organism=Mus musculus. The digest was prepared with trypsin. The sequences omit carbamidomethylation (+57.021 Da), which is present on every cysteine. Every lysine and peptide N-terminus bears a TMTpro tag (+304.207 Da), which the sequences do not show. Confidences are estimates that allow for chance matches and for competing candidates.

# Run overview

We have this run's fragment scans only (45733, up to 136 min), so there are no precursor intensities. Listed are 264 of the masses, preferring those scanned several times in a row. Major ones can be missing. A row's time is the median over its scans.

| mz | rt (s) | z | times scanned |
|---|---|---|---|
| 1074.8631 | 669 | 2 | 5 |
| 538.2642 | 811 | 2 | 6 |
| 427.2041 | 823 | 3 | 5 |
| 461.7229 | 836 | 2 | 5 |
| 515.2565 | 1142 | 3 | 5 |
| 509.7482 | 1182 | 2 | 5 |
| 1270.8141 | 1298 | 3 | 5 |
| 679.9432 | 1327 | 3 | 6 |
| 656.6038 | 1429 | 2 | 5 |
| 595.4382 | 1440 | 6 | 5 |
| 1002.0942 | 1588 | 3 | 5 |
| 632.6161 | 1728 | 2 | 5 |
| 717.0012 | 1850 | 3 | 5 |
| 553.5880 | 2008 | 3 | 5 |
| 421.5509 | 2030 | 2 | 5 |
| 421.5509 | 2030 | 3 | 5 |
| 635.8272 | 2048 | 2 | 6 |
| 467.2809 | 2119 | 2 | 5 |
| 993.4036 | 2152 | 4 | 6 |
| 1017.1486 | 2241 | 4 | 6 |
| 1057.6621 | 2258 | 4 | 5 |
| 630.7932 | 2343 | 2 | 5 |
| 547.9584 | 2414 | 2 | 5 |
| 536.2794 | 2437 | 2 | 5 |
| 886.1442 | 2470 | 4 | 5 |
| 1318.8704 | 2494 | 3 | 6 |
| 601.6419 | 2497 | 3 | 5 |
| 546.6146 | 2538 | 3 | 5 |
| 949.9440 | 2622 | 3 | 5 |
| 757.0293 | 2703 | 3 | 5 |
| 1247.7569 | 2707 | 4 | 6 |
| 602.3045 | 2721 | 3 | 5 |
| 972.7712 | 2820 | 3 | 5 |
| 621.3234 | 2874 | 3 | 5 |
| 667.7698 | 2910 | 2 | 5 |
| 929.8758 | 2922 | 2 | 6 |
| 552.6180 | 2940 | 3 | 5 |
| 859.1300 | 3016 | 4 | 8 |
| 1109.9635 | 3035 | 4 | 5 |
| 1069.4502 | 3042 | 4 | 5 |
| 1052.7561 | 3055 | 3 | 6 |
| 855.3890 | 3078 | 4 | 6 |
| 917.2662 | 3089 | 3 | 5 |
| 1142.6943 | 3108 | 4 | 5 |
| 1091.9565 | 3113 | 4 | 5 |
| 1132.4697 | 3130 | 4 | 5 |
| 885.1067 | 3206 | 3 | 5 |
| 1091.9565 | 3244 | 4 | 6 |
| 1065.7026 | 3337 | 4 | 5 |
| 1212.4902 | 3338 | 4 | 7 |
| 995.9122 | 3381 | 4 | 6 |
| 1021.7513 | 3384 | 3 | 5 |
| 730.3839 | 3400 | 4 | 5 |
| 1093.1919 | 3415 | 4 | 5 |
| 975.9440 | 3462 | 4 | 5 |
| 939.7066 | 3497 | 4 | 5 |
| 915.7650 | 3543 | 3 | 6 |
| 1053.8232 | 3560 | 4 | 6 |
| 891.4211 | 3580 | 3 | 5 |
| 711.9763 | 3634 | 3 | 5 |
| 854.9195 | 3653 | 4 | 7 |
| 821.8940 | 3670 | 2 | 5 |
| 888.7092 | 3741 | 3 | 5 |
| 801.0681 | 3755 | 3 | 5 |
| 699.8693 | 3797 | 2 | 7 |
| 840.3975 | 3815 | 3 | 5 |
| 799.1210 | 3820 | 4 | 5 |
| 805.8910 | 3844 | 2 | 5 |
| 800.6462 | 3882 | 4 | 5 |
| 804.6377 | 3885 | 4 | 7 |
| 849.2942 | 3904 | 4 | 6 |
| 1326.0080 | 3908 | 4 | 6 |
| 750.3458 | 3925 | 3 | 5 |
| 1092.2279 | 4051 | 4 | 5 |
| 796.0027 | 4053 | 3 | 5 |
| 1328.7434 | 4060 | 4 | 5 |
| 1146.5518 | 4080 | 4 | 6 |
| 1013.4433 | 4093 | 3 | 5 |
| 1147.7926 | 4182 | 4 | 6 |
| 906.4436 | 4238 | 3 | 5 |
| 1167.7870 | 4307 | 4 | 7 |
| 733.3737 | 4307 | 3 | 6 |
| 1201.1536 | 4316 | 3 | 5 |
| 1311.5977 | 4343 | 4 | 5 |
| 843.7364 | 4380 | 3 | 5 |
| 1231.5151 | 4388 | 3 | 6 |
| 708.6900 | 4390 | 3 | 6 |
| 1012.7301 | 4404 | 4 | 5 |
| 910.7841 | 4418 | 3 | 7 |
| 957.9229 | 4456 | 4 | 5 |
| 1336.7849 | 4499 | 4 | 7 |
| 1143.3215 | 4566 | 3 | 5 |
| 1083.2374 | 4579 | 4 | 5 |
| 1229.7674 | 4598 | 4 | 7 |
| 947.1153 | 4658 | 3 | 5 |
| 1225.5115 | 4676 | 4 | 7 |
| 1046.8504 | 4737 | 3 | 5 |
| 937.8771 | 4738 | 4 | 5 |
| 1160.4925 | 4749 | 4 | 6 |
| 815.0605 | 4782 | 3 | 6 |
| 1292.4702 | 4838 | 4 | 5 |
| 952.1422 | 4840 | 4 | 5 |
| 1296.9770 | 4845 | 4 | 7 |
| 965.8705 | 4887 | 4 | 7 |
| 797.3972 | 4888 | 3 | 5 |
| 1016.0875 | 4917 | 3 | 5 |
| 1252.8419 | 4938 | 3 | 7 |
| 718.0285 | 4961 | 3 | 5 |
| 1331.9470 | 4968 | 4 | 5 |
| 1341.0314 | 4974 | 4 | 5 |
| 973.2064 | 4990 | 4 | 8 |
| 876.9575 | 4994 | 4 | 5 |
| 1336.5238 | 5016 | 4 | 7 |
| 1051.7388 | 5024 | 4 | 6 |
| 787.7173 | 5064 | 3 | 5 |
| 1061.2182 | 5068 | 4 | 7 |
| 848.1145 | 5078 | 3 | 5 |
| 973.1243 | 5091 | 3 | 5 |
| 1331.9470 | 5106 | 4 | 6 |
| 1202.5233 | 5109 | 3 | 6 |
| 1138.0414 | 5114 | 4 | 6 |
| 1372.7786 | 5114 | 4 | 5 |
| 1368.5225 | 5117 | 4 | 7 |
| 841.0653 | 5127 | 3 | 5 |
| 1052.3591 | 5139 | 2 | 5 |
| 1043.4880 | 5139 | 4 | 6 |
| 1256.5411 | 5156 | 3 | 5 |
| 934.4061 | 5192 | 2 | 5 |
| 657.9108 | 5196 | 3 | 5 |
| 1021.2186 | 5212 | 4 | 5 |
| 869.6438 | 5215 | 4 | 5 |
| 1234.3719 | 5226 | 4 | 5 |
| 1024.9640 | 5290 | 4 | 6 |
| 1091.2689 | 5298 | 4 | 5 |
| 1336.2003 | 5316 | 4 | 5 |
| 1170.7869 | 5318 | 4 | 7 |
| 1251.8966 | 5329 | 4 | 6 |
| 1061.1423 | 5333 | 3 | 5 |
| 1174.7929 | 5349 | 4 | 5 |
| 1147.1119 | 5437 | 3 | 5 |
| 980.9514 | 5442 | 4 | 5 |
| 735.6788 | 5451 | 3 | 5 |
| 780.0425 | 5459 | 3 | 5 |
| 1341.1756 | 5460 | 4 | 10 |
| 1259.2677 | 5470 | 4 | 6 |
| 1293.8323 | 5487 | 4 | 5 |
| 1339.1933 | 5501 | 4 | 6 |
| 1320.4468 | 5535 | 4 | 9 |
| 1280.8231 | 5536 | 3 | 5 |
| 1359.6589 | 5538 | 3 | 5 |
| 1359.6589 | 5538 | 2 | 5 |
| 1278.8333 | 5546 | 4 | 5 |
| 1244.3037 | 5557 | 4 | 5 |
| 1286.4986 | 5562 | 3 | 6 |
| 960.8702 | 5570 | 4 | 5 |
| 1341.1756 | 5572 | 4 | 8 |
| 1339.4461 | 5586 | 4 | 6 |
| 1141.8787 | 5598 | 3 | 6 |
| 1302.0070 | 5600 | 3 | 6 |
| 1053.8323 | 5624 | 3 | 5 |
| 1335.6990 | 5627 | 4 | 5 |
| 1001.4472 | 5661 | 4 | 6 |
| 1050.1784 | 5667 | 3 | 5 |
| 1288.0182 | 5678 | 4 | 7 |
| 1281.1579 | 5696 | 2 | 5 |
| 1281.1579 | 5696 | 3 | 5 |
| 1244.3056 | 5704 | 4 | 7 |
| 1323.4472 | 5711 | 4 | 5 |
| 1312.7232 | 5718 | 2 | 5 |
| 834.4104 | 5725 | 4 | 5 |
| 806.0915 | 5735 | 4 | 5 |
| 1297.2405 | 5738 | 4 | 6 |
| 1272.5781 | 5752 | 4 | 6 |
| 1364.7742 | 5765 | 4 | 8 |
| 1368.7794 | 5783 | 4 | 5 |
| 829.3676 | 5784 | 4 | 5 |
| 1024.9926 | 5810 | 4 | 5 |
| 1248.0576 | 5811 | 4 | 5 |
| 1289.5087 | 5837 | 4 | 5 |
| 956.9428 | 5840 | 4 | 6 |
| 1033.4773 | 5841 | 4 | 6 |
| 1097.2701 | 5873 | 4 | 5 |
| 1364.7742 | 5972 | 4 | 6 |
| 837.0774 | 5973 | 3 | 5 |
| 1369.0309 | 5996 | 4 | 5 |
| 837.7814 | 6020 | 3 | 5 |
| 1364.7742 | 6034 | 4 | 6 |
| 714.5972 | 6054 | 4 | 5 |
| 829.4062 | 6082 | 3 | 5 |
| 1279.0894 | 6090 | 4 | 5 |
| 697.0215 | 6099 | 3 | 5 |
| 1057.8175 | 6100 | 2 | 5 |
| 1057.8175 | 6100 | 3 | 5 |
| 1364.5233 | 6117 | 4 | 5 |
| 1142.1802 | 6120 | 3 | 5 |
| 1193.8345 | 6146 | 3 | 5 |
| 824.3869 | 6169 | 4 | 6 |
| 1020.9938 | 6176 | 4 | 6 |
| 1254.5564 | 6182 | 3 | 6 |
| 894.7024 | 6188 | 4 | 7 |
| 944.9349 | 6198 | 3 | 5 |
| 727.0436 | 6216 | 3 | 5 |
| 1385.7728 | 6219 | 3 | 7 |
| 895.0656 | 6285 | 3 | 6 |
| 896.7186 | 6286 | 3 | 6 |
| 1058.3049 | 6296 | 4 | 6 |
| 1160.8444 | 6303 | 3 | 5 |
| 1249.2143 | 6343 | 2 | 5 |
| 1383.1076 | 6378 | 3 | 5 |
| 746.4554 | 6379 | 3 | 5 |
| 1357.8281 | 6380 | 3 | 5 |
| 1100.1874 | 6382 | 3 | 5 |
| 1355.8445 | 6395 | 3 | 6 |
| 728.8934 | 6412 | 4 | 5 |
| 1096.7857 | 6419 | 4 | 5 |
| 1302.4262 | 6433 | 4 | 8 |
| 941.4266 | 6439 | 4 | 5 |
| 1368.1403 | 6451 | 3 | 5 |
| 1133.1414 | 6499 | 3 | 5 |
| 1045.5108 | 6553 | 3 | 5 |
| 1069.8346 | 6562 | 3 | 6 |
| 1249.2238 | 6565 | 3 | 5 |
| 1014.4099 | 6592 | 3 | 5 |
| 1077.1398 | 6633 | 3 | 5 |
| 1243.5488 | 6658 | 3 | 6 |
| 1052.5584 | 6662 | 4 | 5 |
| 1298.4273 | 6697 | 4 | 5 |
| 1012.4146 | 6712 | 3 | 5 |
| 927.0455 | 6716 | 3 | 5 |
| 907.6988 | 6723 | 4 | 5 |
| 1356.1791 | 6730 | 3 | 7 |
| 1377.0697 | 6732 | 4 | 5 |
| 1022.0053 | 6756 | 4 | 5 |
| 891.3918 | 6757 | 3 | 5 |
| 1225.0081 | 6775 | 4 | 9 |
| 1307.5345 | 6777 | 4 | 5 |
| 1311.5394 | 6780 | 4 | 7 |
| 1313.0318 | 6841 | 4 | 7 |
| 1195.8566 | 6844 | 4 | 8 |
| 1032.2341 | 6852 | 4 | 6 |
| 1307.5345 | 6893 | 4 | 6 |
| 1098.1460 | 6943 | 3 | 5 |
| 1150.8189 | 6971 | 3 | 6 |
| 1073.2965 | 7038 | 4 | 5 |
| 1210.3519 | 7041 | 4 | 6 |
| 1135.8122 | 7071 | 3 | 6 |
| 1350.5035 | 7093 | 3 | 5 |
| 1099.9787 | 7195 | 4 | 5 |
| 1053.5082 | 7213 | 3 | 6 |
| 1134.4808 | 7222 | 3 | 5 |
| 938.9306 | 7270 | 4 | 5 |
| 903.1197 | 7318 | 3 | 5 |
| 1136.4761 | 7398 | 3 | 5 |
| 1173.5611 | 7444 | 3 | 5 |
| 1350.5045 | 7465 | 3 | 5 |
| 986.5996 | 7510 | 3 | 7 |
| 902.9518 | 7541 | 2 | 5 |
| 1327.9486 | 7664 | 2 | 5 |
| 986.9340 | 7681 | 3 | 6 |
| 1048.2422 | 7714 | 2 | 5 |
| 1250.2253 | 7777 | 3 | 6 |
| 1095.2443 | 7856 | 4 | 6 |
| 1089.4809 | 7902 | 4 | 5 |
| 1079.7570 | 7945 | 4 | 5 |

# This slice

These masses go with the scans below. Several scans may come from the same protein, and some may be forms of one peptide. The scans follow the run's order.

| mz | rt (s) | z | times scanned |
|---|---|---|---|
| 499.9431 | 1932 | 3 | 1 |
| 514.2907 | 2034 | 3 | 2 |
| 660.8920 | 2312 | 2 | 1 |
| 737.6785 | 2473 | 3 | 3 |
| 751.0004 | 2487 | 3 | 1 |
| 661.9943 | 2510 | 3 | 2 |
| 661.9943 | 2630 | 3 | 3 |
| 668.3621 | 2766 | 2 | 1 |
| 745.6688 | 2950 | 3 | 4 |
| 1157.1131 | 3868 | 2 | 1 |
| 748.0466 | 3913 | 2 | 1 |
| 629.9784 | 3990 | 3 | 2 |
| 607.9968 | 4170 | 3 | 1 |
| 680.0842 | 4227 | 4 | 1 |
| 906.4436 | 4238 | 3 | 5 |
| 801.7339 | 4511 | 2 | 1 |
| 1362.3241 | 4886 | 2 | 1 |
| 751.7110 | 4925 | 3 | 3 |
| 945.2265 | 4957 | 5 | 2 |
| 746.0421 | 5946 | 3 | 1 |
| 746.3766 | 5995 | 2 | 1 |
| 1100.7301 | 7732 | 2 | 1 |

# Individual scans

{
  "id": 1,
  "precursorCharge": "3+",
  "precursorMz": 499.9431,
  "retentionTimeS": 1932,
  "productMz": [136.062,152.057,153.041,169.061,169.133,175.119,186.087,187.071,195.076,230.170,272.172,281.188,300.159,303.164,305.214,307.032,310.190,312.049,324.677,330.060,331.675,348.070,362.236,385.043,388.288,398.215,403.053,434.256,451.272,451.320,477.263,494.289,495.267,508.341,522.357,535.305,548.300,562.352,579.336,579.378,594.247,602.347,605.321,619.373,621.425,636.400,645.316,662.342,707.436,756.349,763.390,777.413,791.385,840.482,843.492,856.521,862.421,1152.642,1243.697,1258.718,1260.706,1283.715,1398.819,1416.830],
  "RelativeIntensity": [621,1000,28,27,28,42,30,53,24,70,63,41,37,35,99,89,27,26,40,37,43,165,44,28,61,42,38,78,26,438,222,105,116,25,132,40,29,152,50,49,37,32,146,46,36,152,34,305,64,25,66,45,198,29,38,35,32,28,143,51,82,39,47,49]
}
Fragment matches:
  451.320 y_1
  579.378 y_2
  636.400 y_3
  707.436 y_4
  362.236 b_1
  477.263 b_2
  605.321 b_3
  662.342 b_4
  791.385 b_5
  862.421 b_6
  562.352 y_2-NH3
  619.373 y_3-NH3
  310.190 y_3-NH3 2+
  645.316 b_4-NH3
  763.390 a_5
  305.214 whole tag
Putative peptide: GDQGEAGQK
Confidence in the match: confident, 99%
Close rivals: none
Source protein: Collagen alpha-1(II) chain (Col2a1, P28481)

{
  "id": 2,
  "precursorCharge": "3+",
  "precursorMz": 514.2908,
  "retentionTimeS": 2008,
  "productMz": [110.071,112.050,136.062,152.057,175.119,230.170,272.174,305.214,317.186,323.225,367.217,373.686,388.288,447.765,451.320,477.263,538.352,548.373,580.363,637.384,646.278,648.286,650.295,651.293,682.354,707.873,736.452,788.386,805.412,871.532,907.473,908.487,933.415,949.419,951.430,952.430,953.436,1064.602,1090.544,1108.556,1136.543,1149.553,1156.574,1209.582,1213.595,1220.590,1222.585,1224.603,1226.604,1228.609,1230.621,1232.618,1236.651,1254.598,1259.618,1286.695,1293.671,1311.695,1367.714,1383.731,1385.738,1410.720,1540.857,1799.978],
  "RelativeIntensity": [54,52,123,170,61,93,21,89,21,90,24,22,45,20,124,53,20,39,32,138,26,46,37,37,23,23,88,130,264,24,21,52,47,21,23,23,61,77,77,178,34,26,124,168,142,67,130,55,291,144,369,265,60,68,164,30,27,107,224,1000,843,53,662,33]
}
Fragment matches:
  451.320 y_1
  580.363 y_2
  637.384 y_3
  736.452 y_4
  1064.602 y_7
  477.263 b_2
  317.186 b_3 2+
  805.412 b_5
  1090.544 b_8
  788.386 b_5-NH3
  1540.857 prec
  305.214 whole tag
Putative peptide: GDRGDVGEK
Confidence in the match: fairly confident, 90%
Close rivals: none
Source protein: Collagen alpha-1(II) chain (Col2a1, P28481)

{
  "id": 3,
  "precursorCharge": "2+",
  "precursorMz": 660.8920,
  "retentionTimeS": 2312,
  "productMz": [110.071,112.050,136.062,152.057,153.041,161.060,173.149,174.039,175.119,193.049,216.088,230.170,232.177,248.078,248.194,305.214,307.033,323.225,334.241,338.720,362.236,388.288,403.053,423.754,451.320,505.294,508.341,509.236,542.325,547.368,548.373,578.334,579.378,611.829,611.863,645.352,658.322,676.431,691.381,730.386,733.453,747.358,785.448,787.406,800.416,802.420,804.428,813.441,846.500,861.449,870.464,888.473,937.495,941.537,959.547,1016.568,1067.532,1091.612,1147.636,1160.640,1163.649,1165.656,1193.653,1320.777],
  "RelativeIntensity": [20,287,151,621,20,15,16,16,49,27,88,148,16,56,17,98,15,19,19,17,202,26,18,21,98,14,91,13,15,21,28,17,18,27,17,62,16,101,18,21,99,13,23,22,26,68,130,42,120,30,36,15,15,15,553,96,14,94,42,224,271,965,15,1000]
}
Fragment matches:
  451.320 y_1
  508.341 y_2
  676.431 y_4
  338.720 y_4 2+
  733.453 y_5
  959.547 y_7
  362.236 b_1
  645.352 b_4
  813.441 b_6
  870.464 b_7
  941.537 y_7-H2O
  334.241 a_1
  785.448 a_6
  1320.777 prec
  509.236 PEGAPG internal
  305.214 whole tag
Putative peptide: GPEGAPGK
Confidence in the match: leaning, 70%
Close rivals: GPEGPAGK (doubtful, 25%)
Source protein: Collagen alpha-1(II) chain (Col2a1, P28481), if the peptide is right

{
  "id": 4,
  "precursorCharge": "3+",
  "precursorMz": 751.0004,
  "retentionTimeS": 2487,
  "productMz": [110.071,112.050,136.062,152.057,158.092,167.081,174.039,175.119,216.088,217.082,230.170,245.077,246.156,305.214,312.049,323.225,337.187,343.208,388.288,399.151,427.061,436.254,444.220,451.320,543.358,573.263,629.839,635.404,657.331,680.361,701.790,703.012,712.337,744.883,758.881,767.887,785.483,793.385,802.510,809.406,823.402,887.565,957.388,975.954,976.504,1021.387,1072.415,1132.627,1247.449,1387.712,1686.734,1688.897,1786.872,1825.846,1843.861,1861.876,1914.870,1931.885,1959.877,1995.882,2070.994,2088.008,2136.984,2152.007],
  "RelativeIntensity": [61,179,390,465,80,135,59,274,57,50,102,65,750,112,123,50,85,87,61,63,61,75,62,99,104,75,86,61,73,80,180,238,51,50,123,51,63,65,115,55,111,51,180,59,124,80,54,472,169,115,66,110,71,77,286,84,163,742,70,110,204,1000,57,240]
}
Fragment matches:
  175.119 y_1
  246.156 y_2
  802.510 b_4
  1132.627 b_7
  158.092 y_1-NH3
  444.220 y_4-CH4SO
  573.263 y_5-CH4SO
  1021.387 y_9-H3PO4
  543.358 b_2-NH3
  785.483 b_4-NH3
  629.839 b_9-H3PO4 2+
  1387.712 b_10-H3PO4
  758.881 b_11-H3PO4 2+
  823.402 b_12-H3PO4 2+
  305.214 whole tag
Putative peptide: RVIENTDGS(+79.97)EEEM(+15.99)DAR
Confidence in the match: confident, 98%
Close rivals: none
Source protein: Myosin-11 (Myh11, O08638)

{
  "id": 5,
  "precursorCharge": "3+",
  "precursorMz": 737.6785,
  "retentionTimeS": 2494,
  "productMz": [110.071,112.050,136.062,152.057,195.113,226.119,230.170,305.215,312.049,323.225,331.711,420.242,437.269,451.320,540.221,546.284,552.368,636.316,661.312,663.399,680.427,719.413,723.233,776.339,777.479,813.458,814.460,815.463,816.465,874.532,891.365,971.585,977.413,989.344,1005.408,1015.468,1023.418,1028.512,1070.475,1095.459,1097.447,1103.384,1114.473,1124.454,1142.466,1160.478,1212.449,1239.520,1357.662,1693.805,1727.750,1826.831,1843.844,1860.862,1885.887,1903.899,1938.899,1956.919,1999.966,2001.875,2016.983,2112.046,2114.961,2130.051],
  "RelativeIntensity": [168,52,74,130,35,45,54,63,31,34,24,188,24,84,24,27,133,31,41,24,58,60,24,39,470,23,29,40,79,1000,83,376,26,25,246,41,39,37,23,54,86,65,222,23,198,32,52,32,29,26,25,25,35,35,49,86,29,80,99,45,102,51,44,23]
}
Fragment matches: no assignments
Putative peptide: not identified

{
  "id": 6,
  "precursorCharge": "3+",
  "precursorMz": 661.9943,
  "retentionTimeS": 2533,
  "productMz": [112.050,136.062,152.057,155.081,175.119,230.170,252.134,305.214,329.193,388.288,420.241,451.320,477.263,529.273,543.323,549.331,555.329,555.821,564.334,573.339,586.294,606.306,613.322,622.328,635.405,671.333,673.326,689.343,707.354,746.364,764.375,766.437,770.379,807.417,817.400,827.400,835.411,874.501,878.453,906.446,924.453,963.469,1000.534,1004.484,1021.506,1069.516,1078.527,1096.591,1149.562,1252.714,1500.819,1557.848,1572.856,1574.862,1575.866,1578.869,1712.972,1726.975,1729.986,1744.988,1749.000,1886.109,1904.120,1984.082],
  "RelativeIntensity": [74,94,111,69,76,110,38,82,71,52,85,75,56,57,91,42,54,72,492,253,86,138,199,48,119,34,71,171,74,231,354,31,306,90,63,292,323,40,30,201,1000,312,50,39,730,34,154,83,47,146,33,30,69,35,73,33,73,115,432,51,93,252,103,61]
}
Fragment matches:
  175.119 y_1
  529.273 y_5
  586.294 y_6
  673.326 y_7
  770.379 y_8
  827.400 y_9
  924.453 y_10
  1021.506 y_11
  1078.527 y_12
  1149.562 y_13
  420.241 b_1
  477.263 b_2
  606.306 b_3
  707.354 b_4
  764.375 b_5
  835.411 b_6
  906.446 b_7
  963.469 b_8
  1004.484 y_11-NH3
  689.343 b_4-H2O
  746.364 b_5-H2O
  817.400 b_6-H2O
  807.417 a_6
  878.453 a_7
  155.081 GP internal
  252.134 GPP internal
  305.214 whole tag
Putative peptide: DGETGAAGPPGPSGPAGER
Confidence in the match: confident, 99%
Close rivals: none
Source protein: Collagen alpha-1(II) chain (Col2a1, P28481)

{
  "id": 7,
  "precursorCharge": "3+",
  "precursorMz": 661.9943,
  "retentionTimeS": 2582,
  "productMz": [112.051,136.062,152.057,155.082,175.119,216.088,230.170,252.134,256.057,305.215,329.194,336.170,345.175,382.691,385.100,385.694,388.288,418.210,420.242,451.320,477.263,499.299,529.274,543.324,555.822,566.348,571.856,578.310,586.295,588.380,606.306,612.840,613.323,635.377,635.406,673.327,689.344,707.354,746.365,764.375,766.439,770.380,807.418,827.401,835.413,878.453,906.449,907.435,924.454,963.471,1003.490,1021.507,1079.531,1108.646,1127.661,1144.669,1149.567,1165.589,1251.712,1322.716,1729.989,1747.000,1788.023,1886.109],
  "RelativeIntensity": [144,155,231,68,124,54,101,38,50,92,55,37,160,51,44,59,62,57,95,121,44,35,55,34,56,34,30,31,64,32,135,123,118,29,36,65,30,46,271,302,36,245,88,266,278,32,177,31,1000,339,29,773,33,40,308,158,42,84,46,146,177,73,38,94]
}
The same precursor as scan 6. The peaks in common include that scan's y_5, y_6, y_7, y_8, y_9, y_10, y_11 and y_13.
Fragment matches:
  175.119 y_1
  529.274 y_5
  586.295 y_6
  673.327 y_7
  770.380 y_8
  385.694 y_8 2+
  827.401 y_9
  924.454 y_10
  1021.507 y_11
  1149.567 y_13
  420.242 b_1
  477.263 b_2
  606.306 b_3
  707.354 b_4
  764.375 b_5
  835.413 b_6
  906.449 b_7
  963.471 b_8
  907.435 y_10-NH3
  1003.490 y_11-H2O
  689.344 b_4-H2O
  746.365 b_5-H2O
  578.310 a_3
  807.418 a_6
  878.453 a_7
  155.082 GP internal
  252.134 GPP internal
  305.215 whole tag
Putative peptide: DGETGAAGPPGPSGPAGER
Confidence in the match: confident, 99%
Close rivals: none
Source protein: Collagen alpha-1(II) chain (Col2a1, P28481)

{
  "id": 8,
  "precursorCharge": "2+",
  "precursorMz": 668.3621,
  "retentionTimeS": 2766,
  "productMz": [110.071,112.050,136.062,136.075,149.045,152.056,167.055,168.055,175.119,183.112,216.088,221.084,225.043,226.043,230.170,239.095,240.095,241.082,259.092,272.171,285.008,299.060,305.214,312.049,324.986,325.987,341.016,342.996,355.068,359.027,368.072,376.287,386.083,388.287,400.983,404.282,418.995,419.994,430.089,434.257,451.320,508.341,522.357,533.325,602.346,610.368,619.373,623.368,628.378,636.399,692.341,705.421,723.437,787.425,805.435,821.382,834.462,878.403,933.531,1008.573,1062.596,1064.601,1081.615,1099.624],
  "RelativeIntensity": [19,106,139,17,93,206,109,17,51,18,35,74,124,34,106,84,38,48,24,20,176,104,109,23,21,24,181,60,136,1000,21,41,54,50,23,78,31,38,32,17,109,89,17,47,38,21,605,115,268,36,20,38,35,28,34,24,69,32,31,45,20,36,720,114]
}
Fragment matches:
  451.320 y_1
  522.357 y_2
  636.399 y_4
  404.282 b_1
  533.325 b_2
  705.421 y_5-H3PO4
  834.462 y_6-H3PO4
  602.346 b_3-H3PO4
  787.425 b_6-H3PO4
  376.287 a_1
  619.373 prec-H3PO4 2+
  305.214 whole tag
Putative peptide: VES(+79.97)GGAK
Confidence in the match: confident, 98%
Close rivals: none
Source protein: Protein CASC3 (Casc3, Q8K3W3)

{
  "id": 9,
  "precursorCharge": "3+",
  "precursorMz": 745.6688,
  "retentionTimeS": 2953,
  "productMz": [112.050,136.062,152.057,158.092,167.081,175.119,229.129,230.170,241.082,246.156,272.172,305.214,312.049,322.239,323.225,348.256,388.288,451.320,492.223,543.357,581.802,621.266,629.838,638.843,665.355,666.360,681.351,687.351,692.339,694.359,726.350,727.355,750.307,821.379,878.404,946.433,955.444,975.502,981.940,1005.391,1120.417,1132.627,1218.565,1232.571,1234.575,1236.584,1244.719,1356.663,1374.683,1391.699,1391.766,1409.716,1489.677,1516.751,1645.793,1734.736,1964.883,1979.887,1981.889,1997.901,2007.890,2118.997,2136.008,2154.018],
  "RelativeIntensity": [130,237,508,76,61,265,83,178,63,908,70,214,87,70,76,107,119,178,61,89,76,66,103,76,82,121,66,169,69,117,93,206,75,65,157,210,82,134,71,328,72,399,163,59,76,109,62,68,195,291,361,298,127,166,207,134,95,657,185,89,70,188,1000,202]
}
Relative to scan 4, this peptide measures about 15.99 Da lighter. Recurring here: scan 4's b_7, y_1 and y_2.
Fragment matches:
  175.119 y_1
  246.156 y_2
  492.223 y_4
  621.266 y_5
  750.307 y_6
  1132.627 b_7
  158.092 y_1-NH3
  229.129 y_2-NH3
  1005.391 y_9-H3PO4
  1120.417 y_10-H3PO4
  543.357 b_2-NH3
  629.838 b_9-H3PO4 2+
  694.359 b_10-H3PO4 2+
  1516.751 b_11-H3PO4
  1645.793 b_12-H3PO4
  946.433 b_14-H3PO4 2+
  305.214 whole tag
Putative peptide: RVIENTDGS(+79.97)EEEMDAR
Confidence in the match: confident, 99%
Close rivals: none
Source protein: Myosin-11 (Myh11, O08638)

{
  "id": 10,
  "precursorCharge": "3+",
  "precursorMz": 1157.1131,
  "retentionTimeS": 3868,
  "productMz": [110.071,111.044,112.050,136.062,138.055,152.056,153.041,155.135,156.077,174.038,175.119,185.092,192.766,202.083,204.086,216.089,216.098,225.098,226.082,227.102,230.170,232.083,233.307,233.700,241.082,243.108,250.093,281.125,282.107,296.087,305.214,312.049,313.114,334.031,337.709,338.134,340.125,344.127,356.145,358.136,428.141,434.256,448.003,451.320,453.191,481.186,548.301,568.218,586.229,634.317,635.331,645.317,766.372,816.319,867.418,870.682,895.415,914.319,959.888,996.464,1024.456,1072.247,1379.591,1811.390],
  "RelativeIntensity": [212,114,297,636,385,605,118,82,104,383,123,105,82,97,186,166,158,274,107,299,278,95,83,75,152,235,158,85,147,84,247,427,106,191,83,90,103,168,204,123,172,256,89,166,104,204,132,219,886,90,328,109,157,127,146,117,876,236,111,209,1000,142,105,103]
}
Fragment matches:
  243.108 y_2
  358.136 y_3
  586.229 y_5
  816.319 y_7
  434.256 b_1
  548.301 b_2
  635.331 b_3
  766.372 b_4
  895.415 b_5
  1024.456 b_6
  1379.591 b_9
  225.098 y_2-H2O
  340.125 y_3-H2O
  568.218 y_5-H2O
  867.418 a_5
  996.464 a_6
  338.134 EEP-H2O internal
  344.127 PMD internal
  356.145 EEP internal
  481.186 PMDH internal
  110.071 imm. H
  305.214 whole tag
Putative peptide: ENSMEEPEEMDSQDAETTNT(+79.97)TEPMDHS as its M+1 isotope
Confidence in the match: doubtful, 25%
Close rivals: ENSMEEPEEMDS(+79.97)QDAETTNTTEPMDHS as its M+1 isotope (doubtful, 20%); ENSMEEPEEMDSQDAET(+79.97)TNTTEPMDHS as its M+1 isotope (doubtful, 20%); ENSMEEPEEMDSQDAETT(+79.97)NTTEPMDHS as its M+1 isotope (doubtful, 20%)
Source protein: Deubiquitinating protein VCPIP1 (Vcpip1, Q8CDG3)

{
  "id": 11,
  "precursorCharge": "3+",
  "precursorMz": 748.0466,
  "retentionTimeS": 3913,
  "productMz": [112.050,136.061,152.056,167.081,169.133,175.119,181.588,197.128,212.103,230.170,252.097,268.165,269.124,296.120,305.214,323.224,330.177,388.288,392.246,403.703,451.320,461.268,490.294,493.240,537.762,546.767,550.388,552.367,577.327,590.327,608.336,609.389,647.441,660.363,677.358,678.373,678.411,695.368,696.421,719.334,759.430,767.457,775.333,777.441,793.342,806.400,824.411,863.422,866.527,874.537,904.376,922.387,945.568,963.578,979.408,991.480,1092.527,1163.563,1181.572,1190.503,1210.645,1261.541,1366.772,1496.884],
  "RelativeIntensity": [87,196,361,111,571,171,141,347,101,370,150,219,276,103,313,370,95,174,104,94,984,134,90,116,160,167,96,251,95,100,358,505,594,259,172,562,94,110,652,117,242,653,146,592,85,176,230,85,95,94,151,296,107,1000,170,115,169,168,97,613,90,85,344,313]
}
Fragment matches:
  451.320 y_1
  552.367 y_2
  609.389 y_3
  696.421 y_4
  767.457 y_5
  866.527 y_6
  963.578 y_7
  392.246 b_1
  793.342 b_4
  922.387 b_5
  979.408 b_6
  678.411 y_4-H2O
  945.568 y_7-H2O
  461.268 b_2-H3PO4
  608.336 b_3-H3PO4
  695.368 b_4-H3PO4
  775.333 b_4-H2O
  824.411 b_5-H3PO4
  904.376 b_5-H2O
  1190.503 b_8-H2O
  1181.572 b_9-H3PO4
  1261.541 b_9-H2O
  169.133 PV-CO internal
  197.128 PV internal
  268.165 APV internal
  305.214 whole tag
Putative peptide: SS(+79.97)FSEGQTAPVASGTK
Confidence in the match: confident, 98%
Close rivals: none
Source protein: Run domain Beclin-1-interacting and cysteine-rich domain-containing protein (Rubcn, Q80U62)

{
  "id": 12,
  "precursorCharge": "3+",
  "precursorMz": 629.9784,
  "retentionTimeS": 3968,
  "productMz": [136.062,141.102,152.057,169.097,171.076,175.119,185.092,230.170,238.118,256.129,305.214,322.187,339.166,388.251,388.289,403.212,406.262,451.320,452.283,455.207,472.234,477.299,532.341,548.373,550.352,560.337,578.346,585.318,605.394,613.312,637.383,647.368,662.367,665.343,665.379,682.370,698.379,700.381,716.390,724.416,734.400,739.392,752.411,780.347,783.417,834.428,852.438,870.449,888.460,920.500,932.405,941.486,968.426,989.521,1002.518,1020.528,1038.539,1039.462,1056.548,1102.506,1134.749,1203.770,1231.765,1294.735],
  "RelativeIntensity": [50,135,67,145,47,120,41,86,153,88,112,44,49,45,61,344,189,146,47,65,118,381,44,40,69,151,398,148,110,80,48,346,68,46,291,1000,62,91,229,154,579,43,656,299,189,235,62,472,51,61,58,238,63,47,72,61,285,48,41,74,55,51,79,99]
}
Fragment matches:
  175.119 y_1
  403.212 y_3
  780.347 y_6
  968.426 y_8
  1039.462 y_9
  406.262 b_1
  477.299 b_2
  578.346 b_3
  665.379 b_4
  752.411 b_5
  920.500 b_7
  472.234 y_4-H3PO4
  585.318 y_5-H3PO4
  682.370 y_6-H3PO4
  783.417 y_7-H3PO4
  870.449 y_8-H3PO4
  941.486 y_9-H3PO4
  1038.539 y_10-H3PO4
  560.337 b_3-H2O
  647.368 b_4-H2O
  734.400 b_5-H2O
  989.521 b_8-H2O
  550.352 a_3
  637.383 a_4
  724.416 a_5
  141.102 PA-CO internal
  169.097 PA internal
  185.092 SP internal
  238.118 SPA-H2O internal
  256.129 SPA internal
  305.214 whole tag
Putative peptide: TATSSPASTPLS(+79.97)PMR
Confidence in the match: confident, 99%
Close rivals: none
Source protein: Ribosomal RNA processing protein 1 homolog B (Rrp1b, Q91YK2)

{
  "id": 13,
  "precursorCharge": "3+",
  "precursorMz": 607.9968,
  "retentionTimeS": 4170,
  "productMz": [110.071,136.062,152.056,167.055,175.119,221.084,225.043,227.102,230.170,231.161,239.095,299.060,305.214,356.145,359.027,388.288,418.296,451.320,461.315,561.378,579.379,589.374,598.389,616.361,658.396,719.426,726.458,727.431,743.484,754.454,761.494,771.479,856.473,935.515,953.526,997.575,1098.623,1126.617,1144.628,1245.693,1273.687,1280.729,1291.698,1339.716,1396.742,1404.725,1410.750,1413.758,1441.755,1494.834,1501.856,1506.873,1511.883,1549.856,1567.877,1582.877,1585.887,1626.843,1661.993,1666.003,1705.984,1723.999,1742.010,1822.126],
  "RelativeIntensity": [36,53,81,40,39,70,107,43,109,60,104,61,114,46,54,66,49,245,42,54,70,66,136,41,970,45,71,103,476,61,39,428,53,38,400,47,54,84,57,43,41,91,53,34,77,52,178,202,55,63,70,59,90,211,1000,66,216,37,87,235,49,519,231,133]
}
Fragment matches:
  451.320 y_1
  598.389 y_2
  727.431 y_3
  856.473 y_4
  953.526 y_5
  461.315 b_1
  231.161 b_1 2+
  589.374 b_2
  935.515 y_5-H2O
  658.396 b_3-H3PO4
  771.479 b_4-H3PO4
  997.575 b_6-H3PO4
  1126.617 b_7-H3PO4
  1273.687 b_8-H3PO4
  561.378 a_2
  356.145 PEE internal
  305.214 whole tag
Putative peptide: RQS(+79.97)IPEEFK
Confidence in the match: confident, 99%
Close rivals: none
Source protein: Glutamate receptor-interacting protein 1 (Grip1, Q925T6)

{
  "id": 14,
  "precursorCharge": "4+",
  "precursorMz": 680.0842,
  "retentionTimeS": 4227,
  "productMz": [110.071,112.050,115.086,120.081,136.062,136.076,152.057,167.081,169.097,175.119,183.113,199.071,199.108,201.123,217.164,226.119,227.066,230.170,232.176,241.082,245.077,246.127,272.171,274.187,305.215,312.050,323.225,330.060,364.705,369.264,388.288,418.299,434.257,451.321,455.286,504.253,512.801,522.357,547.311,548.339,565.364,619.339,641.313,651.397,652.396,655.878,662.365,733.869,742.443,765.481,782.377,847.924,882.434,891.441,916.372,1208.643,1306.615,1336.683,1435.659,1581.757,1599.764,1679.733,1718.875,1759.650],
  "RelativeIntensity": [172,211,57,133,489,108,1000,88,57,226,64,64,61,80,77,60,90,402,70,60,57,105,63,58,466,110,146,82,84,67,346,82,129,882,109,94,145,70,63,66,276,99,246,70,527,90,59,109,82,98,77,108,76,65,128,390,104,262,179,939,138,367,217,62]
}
Fragment matches:
  451.321 y_1
  565.364 y_2
  652.396 y_3
  765.481 y_4
  369.264 b_1 2+
  455.286 b_3 2+
  512.801 b_4 2+
  1306.615 b_6
  1435.659 b_7
  1679.733 b_9
  548.339 y_2-NH3
  547.311 b_5-H3PO4 2+
  1208.643 b_6-H3PO4
  733.869 b_8-H3PO4 2+
  1581.757 b_9-H3PO4
  847.924 b_10-H3PO4 2+
  305.215 whole tag
Putative peptide: KGDDS(+79.97)DEEDLCISNK
Confidence in the match: confident, 99%
Close rivals: none
Source protein: StAR-related lipid transfer protein 13 (Stard13, Q923Q2)

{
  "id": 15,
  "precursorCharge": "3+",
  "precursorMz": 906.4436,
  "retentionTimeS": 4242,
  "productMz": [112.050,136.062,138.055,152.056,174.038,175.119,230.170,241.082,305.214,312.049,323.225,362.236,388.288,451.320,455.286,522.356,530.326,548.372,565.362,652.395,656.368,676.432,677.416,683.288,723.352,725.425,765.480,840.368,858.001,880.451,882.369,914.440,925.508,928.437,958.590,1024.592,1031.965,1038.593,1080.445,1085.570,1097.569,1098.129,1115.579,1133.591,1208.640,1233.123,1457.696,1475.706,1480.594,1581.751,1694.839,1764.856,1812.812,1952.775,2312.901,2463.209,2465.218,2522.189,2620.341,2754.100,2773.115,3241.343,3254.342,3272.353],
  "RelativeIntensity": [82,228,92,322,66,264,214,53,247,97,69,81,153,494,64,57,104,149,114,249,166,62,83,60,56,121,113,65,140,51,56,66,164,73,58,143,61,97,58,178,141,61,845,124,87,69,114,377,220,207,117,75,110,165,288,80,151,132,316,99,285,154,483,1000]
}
The same neutral mass as scan 14, in a different charge state and at about the same time. Recurring here: that scan's b_3 2+, y_1, y_2, y_3 and y_4.
Fragment matches:
  451.320 y_1
  565.362 y_2
  652.395 y_3
  765.480 y_4
  925.508 y_5
  1038.593 y_6
  455.286 b_3 2+
  1024.592 b_4
  840.368 b_9 2+
  1208.640 b_6-H3PO4
  1581.751 b_9-H3PO4
  1694.839 b_10-H3PO4
  305.214 whole tag
Putative peptide: KGDDS(+79.97)DEEDLCISNK
Confidence in the match: confident, 98%
Close rivals: none
Source protein: StAR-related lipid transfer protein 13 (Stard13, Q923Q2)

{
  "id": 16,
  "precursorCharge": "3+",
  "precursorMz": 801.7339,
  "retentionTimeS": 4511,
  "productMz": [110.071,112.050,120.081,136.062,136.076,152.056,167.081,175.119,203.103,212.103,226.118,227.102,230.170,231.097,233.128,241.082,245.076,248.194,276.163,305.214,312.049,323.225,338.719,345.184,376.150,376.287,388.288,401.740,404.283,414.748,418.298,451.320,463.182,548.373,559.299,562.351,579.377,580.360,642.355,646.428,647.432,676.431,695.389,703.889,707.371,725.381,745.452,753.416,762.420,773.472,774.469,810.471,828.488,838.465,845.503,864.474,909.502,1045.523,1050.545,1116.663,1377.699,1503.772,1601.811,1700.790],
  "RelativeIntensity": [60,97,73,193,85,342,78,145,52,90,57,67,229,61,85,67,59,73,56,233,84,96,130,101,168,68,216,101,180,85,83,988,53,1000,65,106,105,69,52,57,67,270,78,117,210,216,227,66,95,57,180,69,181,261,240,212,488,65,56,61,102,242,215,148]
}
Fragment matches:
  451.320 y_1
  579.377 y_2
  676.431 y_3
  338.719 y_3 2+
  404.283 b_1
  725.381 b_4
  838.465 b_5
  909.502 b_6
  562.351 y_2-NH3
  745.452 y_4-H3PO4
  707.371 b_4-H2O
  774.469 b_5-CH4SO
  845.503 b_6-CH4SO
  376.287 a_1
  810.471 a_5
  136.076 imm. Y
  305.214 whole tag
Putative peptide: VM(+15.99)SSLAPYNSSTS(+79.97)PQK as its M+2 isotope
Confidence in the match: tentative, 50%
Close rivals: VM(+15.99)SSLAPY(+79.97)N(+0.98)SSTSPQK as its M+1 isotope (doubtful, 20%)
Source protein: SRY (sex determining region Y)-box 5 (Sox5, B2KFM9), if the peptide is right

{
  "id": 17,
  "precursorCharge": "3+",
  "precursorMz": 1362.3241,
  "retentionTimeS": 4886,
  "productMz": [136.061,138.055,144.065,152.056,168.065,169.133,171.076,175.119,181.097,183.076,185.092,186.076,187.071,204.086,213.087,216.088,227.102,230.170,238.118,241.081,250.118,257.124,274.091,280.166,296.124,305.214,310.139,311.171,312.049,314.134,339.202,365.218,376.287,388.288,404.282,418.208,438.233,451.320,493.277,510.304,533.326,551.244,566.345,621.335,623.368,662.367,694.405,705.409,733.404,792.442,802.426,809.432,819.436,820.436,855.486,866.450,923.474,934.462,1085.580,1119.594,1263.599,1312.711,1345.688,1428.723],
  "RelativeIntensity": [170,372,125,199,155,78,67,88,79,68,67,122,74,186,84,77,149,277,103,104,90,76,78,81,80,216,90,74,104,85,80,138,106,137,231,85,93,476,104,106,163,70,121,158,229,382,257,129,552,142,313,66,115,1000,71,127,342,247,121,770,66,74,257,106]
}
Fragment matches:
  451.320 y_1
  566.345 y_2
  623.368 y_3
  694.405 y_4
  809.432 y_5
  866.450 y_6
  923.474 y_7
  1119.594 y_9
  1345.688 y_11
  404.282 b_1
  533.326 b_2
  662.367 b_3
  733.404 b_4
  820.436 b_5
  1085.580 b_8
  1312.711 b_10
  1428.723 y_12-H3PO4
  802.426 b_5-H2O
  376.287 a_1
  705.409 a_4
  792.442 a_5
  185.092 SP internal
  187.071 DA internal
  213.087 DP internal
  227.102 PE internal
  257.124 QQ internal
  296.124 PTD-H2O internal
  311.171 PVGG internal
  314.134 PTD internal
  365.218 PPAV internal
  493.277 PPAVQ internal
  621.335 PPAVQQ internal
  305.214 whole tag
Putative peptide: VEEASPPAVQQPTDPAS(+79.97)PTVATT(+79.97)PEPVGGDAGDK as its M+1 isotope
Confidence in the match: tentative, 55%
Close rivals: VEEASPPAVQQPTDPASPTVAT(+79.97)T(+79.97)PEPVGGDAGDK as its M+1 isotope (doubtful, 10%); VEEASPPAVQQPT(+79.97)DPASPTVATT(+79.97)PEPVGGDAGDK as its M+1 isotope (doubtful, 5%); VEEASPPAVQQPTDPASPT(+79.97)VATT(+79.97)PEPVGGDAGDK as its M+1 isotope (doubtful, 5%)
Source protein: DNA (cytosine-5)-methyltransferase 3A (Dnmt3a, O88508), if the peptide is right

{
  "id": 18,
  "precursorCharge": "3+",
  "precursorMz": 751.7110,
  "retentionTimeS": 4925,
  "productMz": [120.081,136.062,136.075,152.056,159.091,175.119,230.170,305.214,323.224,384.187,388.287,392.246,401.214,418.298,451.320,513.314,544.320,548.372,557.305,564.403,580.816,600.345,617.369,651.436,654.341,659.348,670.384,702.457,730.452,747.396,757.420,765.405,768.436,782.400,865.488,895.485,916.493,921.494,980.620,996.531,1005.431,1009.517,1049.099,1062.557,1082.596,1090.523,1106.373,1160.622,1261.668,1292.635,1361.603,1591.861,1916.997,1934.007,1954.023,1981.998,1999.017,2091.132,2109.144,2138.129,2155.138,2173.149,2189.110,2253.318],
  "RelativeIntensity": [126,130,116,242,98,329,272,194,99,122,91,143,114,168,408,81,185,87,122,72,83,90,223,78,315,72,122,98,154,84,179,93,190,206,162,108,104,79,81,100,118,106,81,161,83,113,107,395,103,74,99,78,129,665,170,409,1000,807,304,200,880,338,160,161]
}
Fragment matches:
  175.119 y_1
  401.214 y_3
  557.305 y_5
  670.384 y_6
  757.420 y_7
  1062.557 y_10
  384.187 y_3-NH3
  617.369 b_3-H2O
  730.452 b_4-H2O
  120.081 imm. F
  305.214 whole tag
Putative peptide: RSSLQS(+79.97)M(+15.99)FSASLGVPER as its M+1 isotope
Confidence in the match: doubtful, 35%
Close rivals: RSS(+79.97)LQSM(+15.99)FSASLGVPER as its M+1 isotope (doubtful, 35%); RS(+79.97)SLQSM(+15.99)FSASLGVPER as its M+1 isotope (doubtful, 20%)
Source protein: F-box/WD repeat-containing protein 9 (Fbxw9, F8VPX2)

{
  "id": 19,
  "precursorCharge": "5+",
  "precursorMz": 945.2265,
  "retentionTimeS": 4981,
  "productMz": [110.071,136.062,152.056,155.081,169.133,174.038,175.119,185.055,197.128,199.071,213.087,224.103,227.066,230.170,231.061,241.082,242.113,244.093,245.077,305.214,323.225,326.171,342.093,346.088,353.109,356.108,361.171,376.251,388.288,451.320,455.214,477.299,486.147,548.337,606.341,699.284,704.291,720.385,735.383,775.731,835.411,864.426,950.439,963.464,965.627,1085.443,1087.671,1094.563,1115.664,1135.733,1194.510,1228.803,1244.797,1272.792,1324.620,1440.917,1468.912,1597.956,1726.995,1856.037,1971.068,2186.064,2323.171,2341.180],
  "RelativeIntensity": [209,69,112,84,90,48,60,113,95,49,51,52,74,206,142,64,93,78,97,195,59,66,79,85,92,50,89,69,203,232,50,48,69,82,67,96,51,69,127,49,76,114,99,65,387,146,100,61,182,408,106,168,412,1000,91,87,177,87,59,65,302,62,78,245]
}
Fragment matches:
  1094.563 y_7
  1324.620 y_9
  965.627 b_3
  1135.733 b_5
  1272.792 b_6
  1468.912 b_8
  1597.956 b_9
  1726.995 b_10
  1856.037 b_11
  1971.068 b_12
  2341.180 b_16-H3PO4
  1244.797 a_6
  1440.917 a_8
  326.171 PVE internal
  346.088 DDD internal
  455.214 PVEE internal
  699.284 PVEEED internal
  720.385 DGDK internal
  110.071 imm. H
  305.214 whole tag
Putative peptide: LKDLGHPVEEEDES(+79.97)GDQEDDDDEIDDGDKDQDI
Confidence in the match: fairly confident, 90%
Close rivals: none
Source protein: General vesicular transport factor p115 (Uso1, Q9Z1Z0)

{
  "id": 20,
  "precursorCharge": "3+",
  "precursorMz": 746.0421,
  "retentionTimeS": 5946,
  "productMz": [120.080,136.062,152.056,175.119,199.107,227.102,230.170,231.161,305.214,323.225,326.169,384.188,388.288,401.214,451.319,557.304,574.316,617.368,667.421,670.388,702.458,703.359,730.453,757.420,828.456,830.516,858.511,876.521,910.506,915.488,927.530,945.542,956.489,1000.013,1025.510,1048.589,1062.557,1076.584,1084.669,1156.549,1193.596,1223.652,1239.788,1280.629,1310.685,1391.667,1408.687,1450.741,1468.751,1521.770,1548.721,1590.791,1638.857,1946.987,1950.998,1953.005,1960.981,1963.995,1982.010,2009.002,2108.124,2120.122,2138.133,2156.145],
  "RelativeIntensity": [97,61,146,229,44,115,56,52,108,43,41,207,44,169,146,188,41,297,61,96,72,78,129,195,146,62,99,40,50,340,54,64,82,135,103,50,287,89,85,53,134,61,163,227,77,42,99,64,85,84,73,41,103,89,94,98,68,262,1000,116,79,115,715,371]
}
Fragment matches:
  175.119 y_1
  401.214 y_3
  557.304 y_5
  670.388 y_6
  757.420 y_7
  828.456 y_8
  915.488 y_9
  1062.557 y_10
  1193.596 y_11
  1280.629 y_12
  1521.770 y_14
  231.161 b_1 2+
  956.489 b_5
  384.188 y_3-NH3
  1391.667 y_13-NH3
  1590.791 y_15-H3PO4
  617.368 b_3-H3PO4
  730.453 b_4-H3PO4
  858.511 b_5-H3PO4
  945.542 b_6-H3PO4
  1025.510 b_6-H2O
  1076.584 b_7-H3PO4
  1156.549 b_7-H2O
  1223.652 b_8-H3PO4
  1310.685 b_9-H3PO4
  1468.751 b_11-H3PO4
  1548.721 b_11-H2O
  1638.857 b_13-H3PO4
  199.107 PE-CO internal
  227.102 PE internal
  326.169 VPE internal
  120.080 imm. F
  305.214 whole tag
Putative peptide: RSS(+79.97)LQSMFSASLGVPER
Confidence in the match: leaning, 65%
Close rivals: RS(+79.97)SLQSMFSASLGVPER (doubtful, 30%)
Source protein: F-box/WD repeat-containing protein 9 (Fbxw9, F8VPX2)

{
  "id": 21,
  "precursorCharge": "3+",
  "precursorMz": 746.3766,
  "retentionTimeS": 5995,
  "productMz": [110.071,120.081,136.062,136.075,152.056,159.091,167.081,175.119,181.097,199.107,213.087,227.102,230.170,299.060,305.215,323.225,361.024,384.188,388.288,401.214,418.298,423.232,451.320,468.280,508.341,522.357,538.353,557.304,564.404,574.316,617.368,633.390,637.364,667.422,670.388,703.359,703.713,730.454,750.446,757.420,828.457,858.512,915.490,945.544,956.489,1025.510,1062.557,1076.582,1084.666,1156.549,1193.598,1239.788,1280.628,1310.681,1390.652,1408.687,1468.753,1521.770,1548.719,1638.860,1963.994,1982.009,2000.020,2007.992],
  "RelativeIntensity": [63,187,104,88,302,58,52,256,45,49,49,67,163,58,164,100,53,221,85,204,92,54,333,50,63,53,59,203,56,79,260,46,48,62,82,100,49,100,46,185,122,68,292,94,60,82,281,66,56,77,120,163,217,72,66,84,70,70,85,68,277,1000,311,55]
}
Fragment matches:
  175.119 y_1
  401.214 y_3
  557.304 y_5
  670.388 y_6
  757.420 y_7
  828.457 y_8
  915.490 y_9
  1062.557 y_10
  1193.598 y_11
  1280.628 y_12
  1521.770 y_14
  956.489 b_5
  384.188 y_3-NH3
  617.368 b_3-H3PO4
  730.454 b_4-H3PO4
  858.512 b_5-H3PO4
  945.544 b_6-H3PO4
  1025.510 b_6-H2O
  1076.582 b_7-H3PO4
  1156.549 b_7-H2O
  1310.681 b_9-H3PO4
  1390.652 b_9-H2O
  1468.753 b_11-H3PO4
  1548.719 b_11-H2O
  1638.860 b_13-H3PO4
  199.107 PE-CO internal
  227.102 PE internal
  120.081 imm. F
  305.215 whole tag
Putative peptide: RSS(+79.97)LQSMFSASLGVPER as its M+1 isotope
Confidence in the match: tentative, 60%
Close rivals: RS(+79.97)SLQSMFSASLGVPER as its M+1 isotope (tentative, 40%)
Source protein: F-box/WD repeat-containing protein 9 (Fbxw9, F8VPX2)

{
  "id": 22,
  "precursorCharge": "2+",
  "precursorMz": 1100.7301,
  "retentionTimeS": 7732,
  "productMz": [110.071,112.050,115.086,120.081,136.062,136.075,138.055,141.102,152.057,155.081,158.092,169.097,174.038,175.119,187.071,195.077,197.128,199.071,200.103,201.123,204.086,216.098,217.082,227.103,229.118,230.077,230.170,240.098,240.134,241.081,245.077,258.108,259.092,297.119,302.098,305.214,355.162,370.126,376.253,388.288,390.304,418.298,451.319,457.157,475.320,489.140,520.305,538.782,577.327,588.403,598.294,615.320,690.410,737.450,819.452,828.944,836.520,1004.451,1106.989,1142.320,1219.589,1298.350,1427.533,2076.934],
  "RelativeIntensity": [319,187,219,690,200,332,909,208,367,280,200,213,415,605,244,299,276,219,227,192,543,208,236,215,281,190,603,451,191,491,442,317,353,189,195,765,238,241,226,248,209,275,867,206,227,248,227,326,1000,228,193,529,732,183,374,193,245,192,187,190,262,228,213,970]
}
Fragment matches: no assignments
Putative peptide: no reliable match

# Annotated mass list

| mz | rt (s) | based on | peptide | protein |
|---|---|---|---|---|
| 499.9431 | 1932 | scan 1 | GDQGEAGQK | Col2a1 |
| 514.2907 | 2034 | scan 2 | GDRGDVGEK | Col2a1 |
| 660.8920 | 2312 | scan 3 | GPEGAPGK (uncertain) | Col2a1, if the peptide is right |
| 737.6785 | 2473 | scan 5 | unlabelled | - |
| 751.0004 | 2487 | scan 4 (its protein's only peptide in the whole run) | RVIENTDGS(+79.97)EEEM(+15.99)DAR | Myh11 (rests on one peptide) |
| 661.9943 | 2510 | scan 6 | DGETGAAGPPGPSGPAGER | Col2a1 |
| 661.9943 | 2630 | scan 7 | DGETGAAGPPGPSGPAGER | Col2a1 |
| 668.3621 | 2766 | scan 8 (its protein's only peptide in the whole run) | VES(+79.97)GGAK | Casc3 (rests on one peptide) |
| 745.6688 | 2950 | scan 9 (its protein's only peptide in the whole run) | RVIENTDGS(+79.97)EEEMDAR | Myh11 (rests on one peptide) |
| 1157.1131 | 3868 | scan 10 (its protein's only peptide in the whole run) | ENSMEEPEEMDSQDAETTNT(+79.97)TEPMDHS as its M+1 isotope (site uncertain) | Vcpip1 (rests on one peptide) |
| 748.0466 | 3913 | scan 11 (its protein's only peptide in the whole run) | SS(+79.97)FSEGQTAPVASGTK | Rubcn (rests on one peptide) |
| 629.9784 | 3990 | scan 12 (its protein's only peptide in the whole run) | TATSSPASTPLS(+79.97)PMR | Rrp1b (rests on one peptide) |
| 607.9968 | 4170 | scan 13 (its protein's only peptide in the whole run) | RQS(+79.97)IPEEFK | Grip1 (rests on one peptide) |
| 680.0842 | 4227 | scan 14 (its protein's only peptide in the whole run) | KGDDS(+79.97)DEEDLCISNK | Stard13 (rests on one peptide) |
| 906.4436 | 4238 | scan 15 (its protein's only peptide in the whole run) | KGDDS(+79.97)DEEDLCISNK | Stard13 (rests on one peptide) |
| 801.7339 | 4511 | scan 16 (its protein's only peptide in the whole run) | VM(+15.99)SSLAPYNSSTS(+79.97)PQK as its M+2 isotope (only a guess) | Sox5, if the peptide is right (rests on one peptide) |
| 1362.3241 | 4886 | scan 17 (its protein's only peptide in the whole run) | VEEASPPAVQQPTDPAS(+79.97)PTVATT(+79.97)PEPVGGDAGDK as its M+1 isotope (uncertain) | Dnmt3a, if the peptide is right (rests on one peptide) |
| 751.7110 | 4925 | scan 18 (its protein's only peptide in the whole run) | RSSLQS(+79.97)M(+15.99)FSASLGVPER as its M+1 isotope (site uncertain) | Fbxw9 (rests on one peptide) |
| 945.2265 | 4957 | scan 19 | LKDLGHPVEEEDES(+79.97)GDQEDDDDEIDDGDKDQDI | Uso1 |
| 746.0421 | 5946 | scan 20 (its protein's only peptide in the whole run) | RSS(+79.97)LQSMFSASLGVPER (site uncertain) | Fbxw9 (rests on one peptide) |
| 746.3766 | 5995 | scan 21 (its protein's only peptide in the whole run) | RSS(+79.97)LQSMFSASLGVPER as its M+1 isotope (site uncertain) | Fbxw9 (rests on one peptide) |
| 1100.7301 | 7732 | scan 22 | unlabelled | - |

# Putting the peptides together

- Scans 1, 2, 6 and 7: 3 peptides of Collagen alpha-1(II) chain (Col2a1, P28481). These scans cover residues 635-653, 765-773 and 849-857 of its 1487 residues. Scan 3 may belong here too.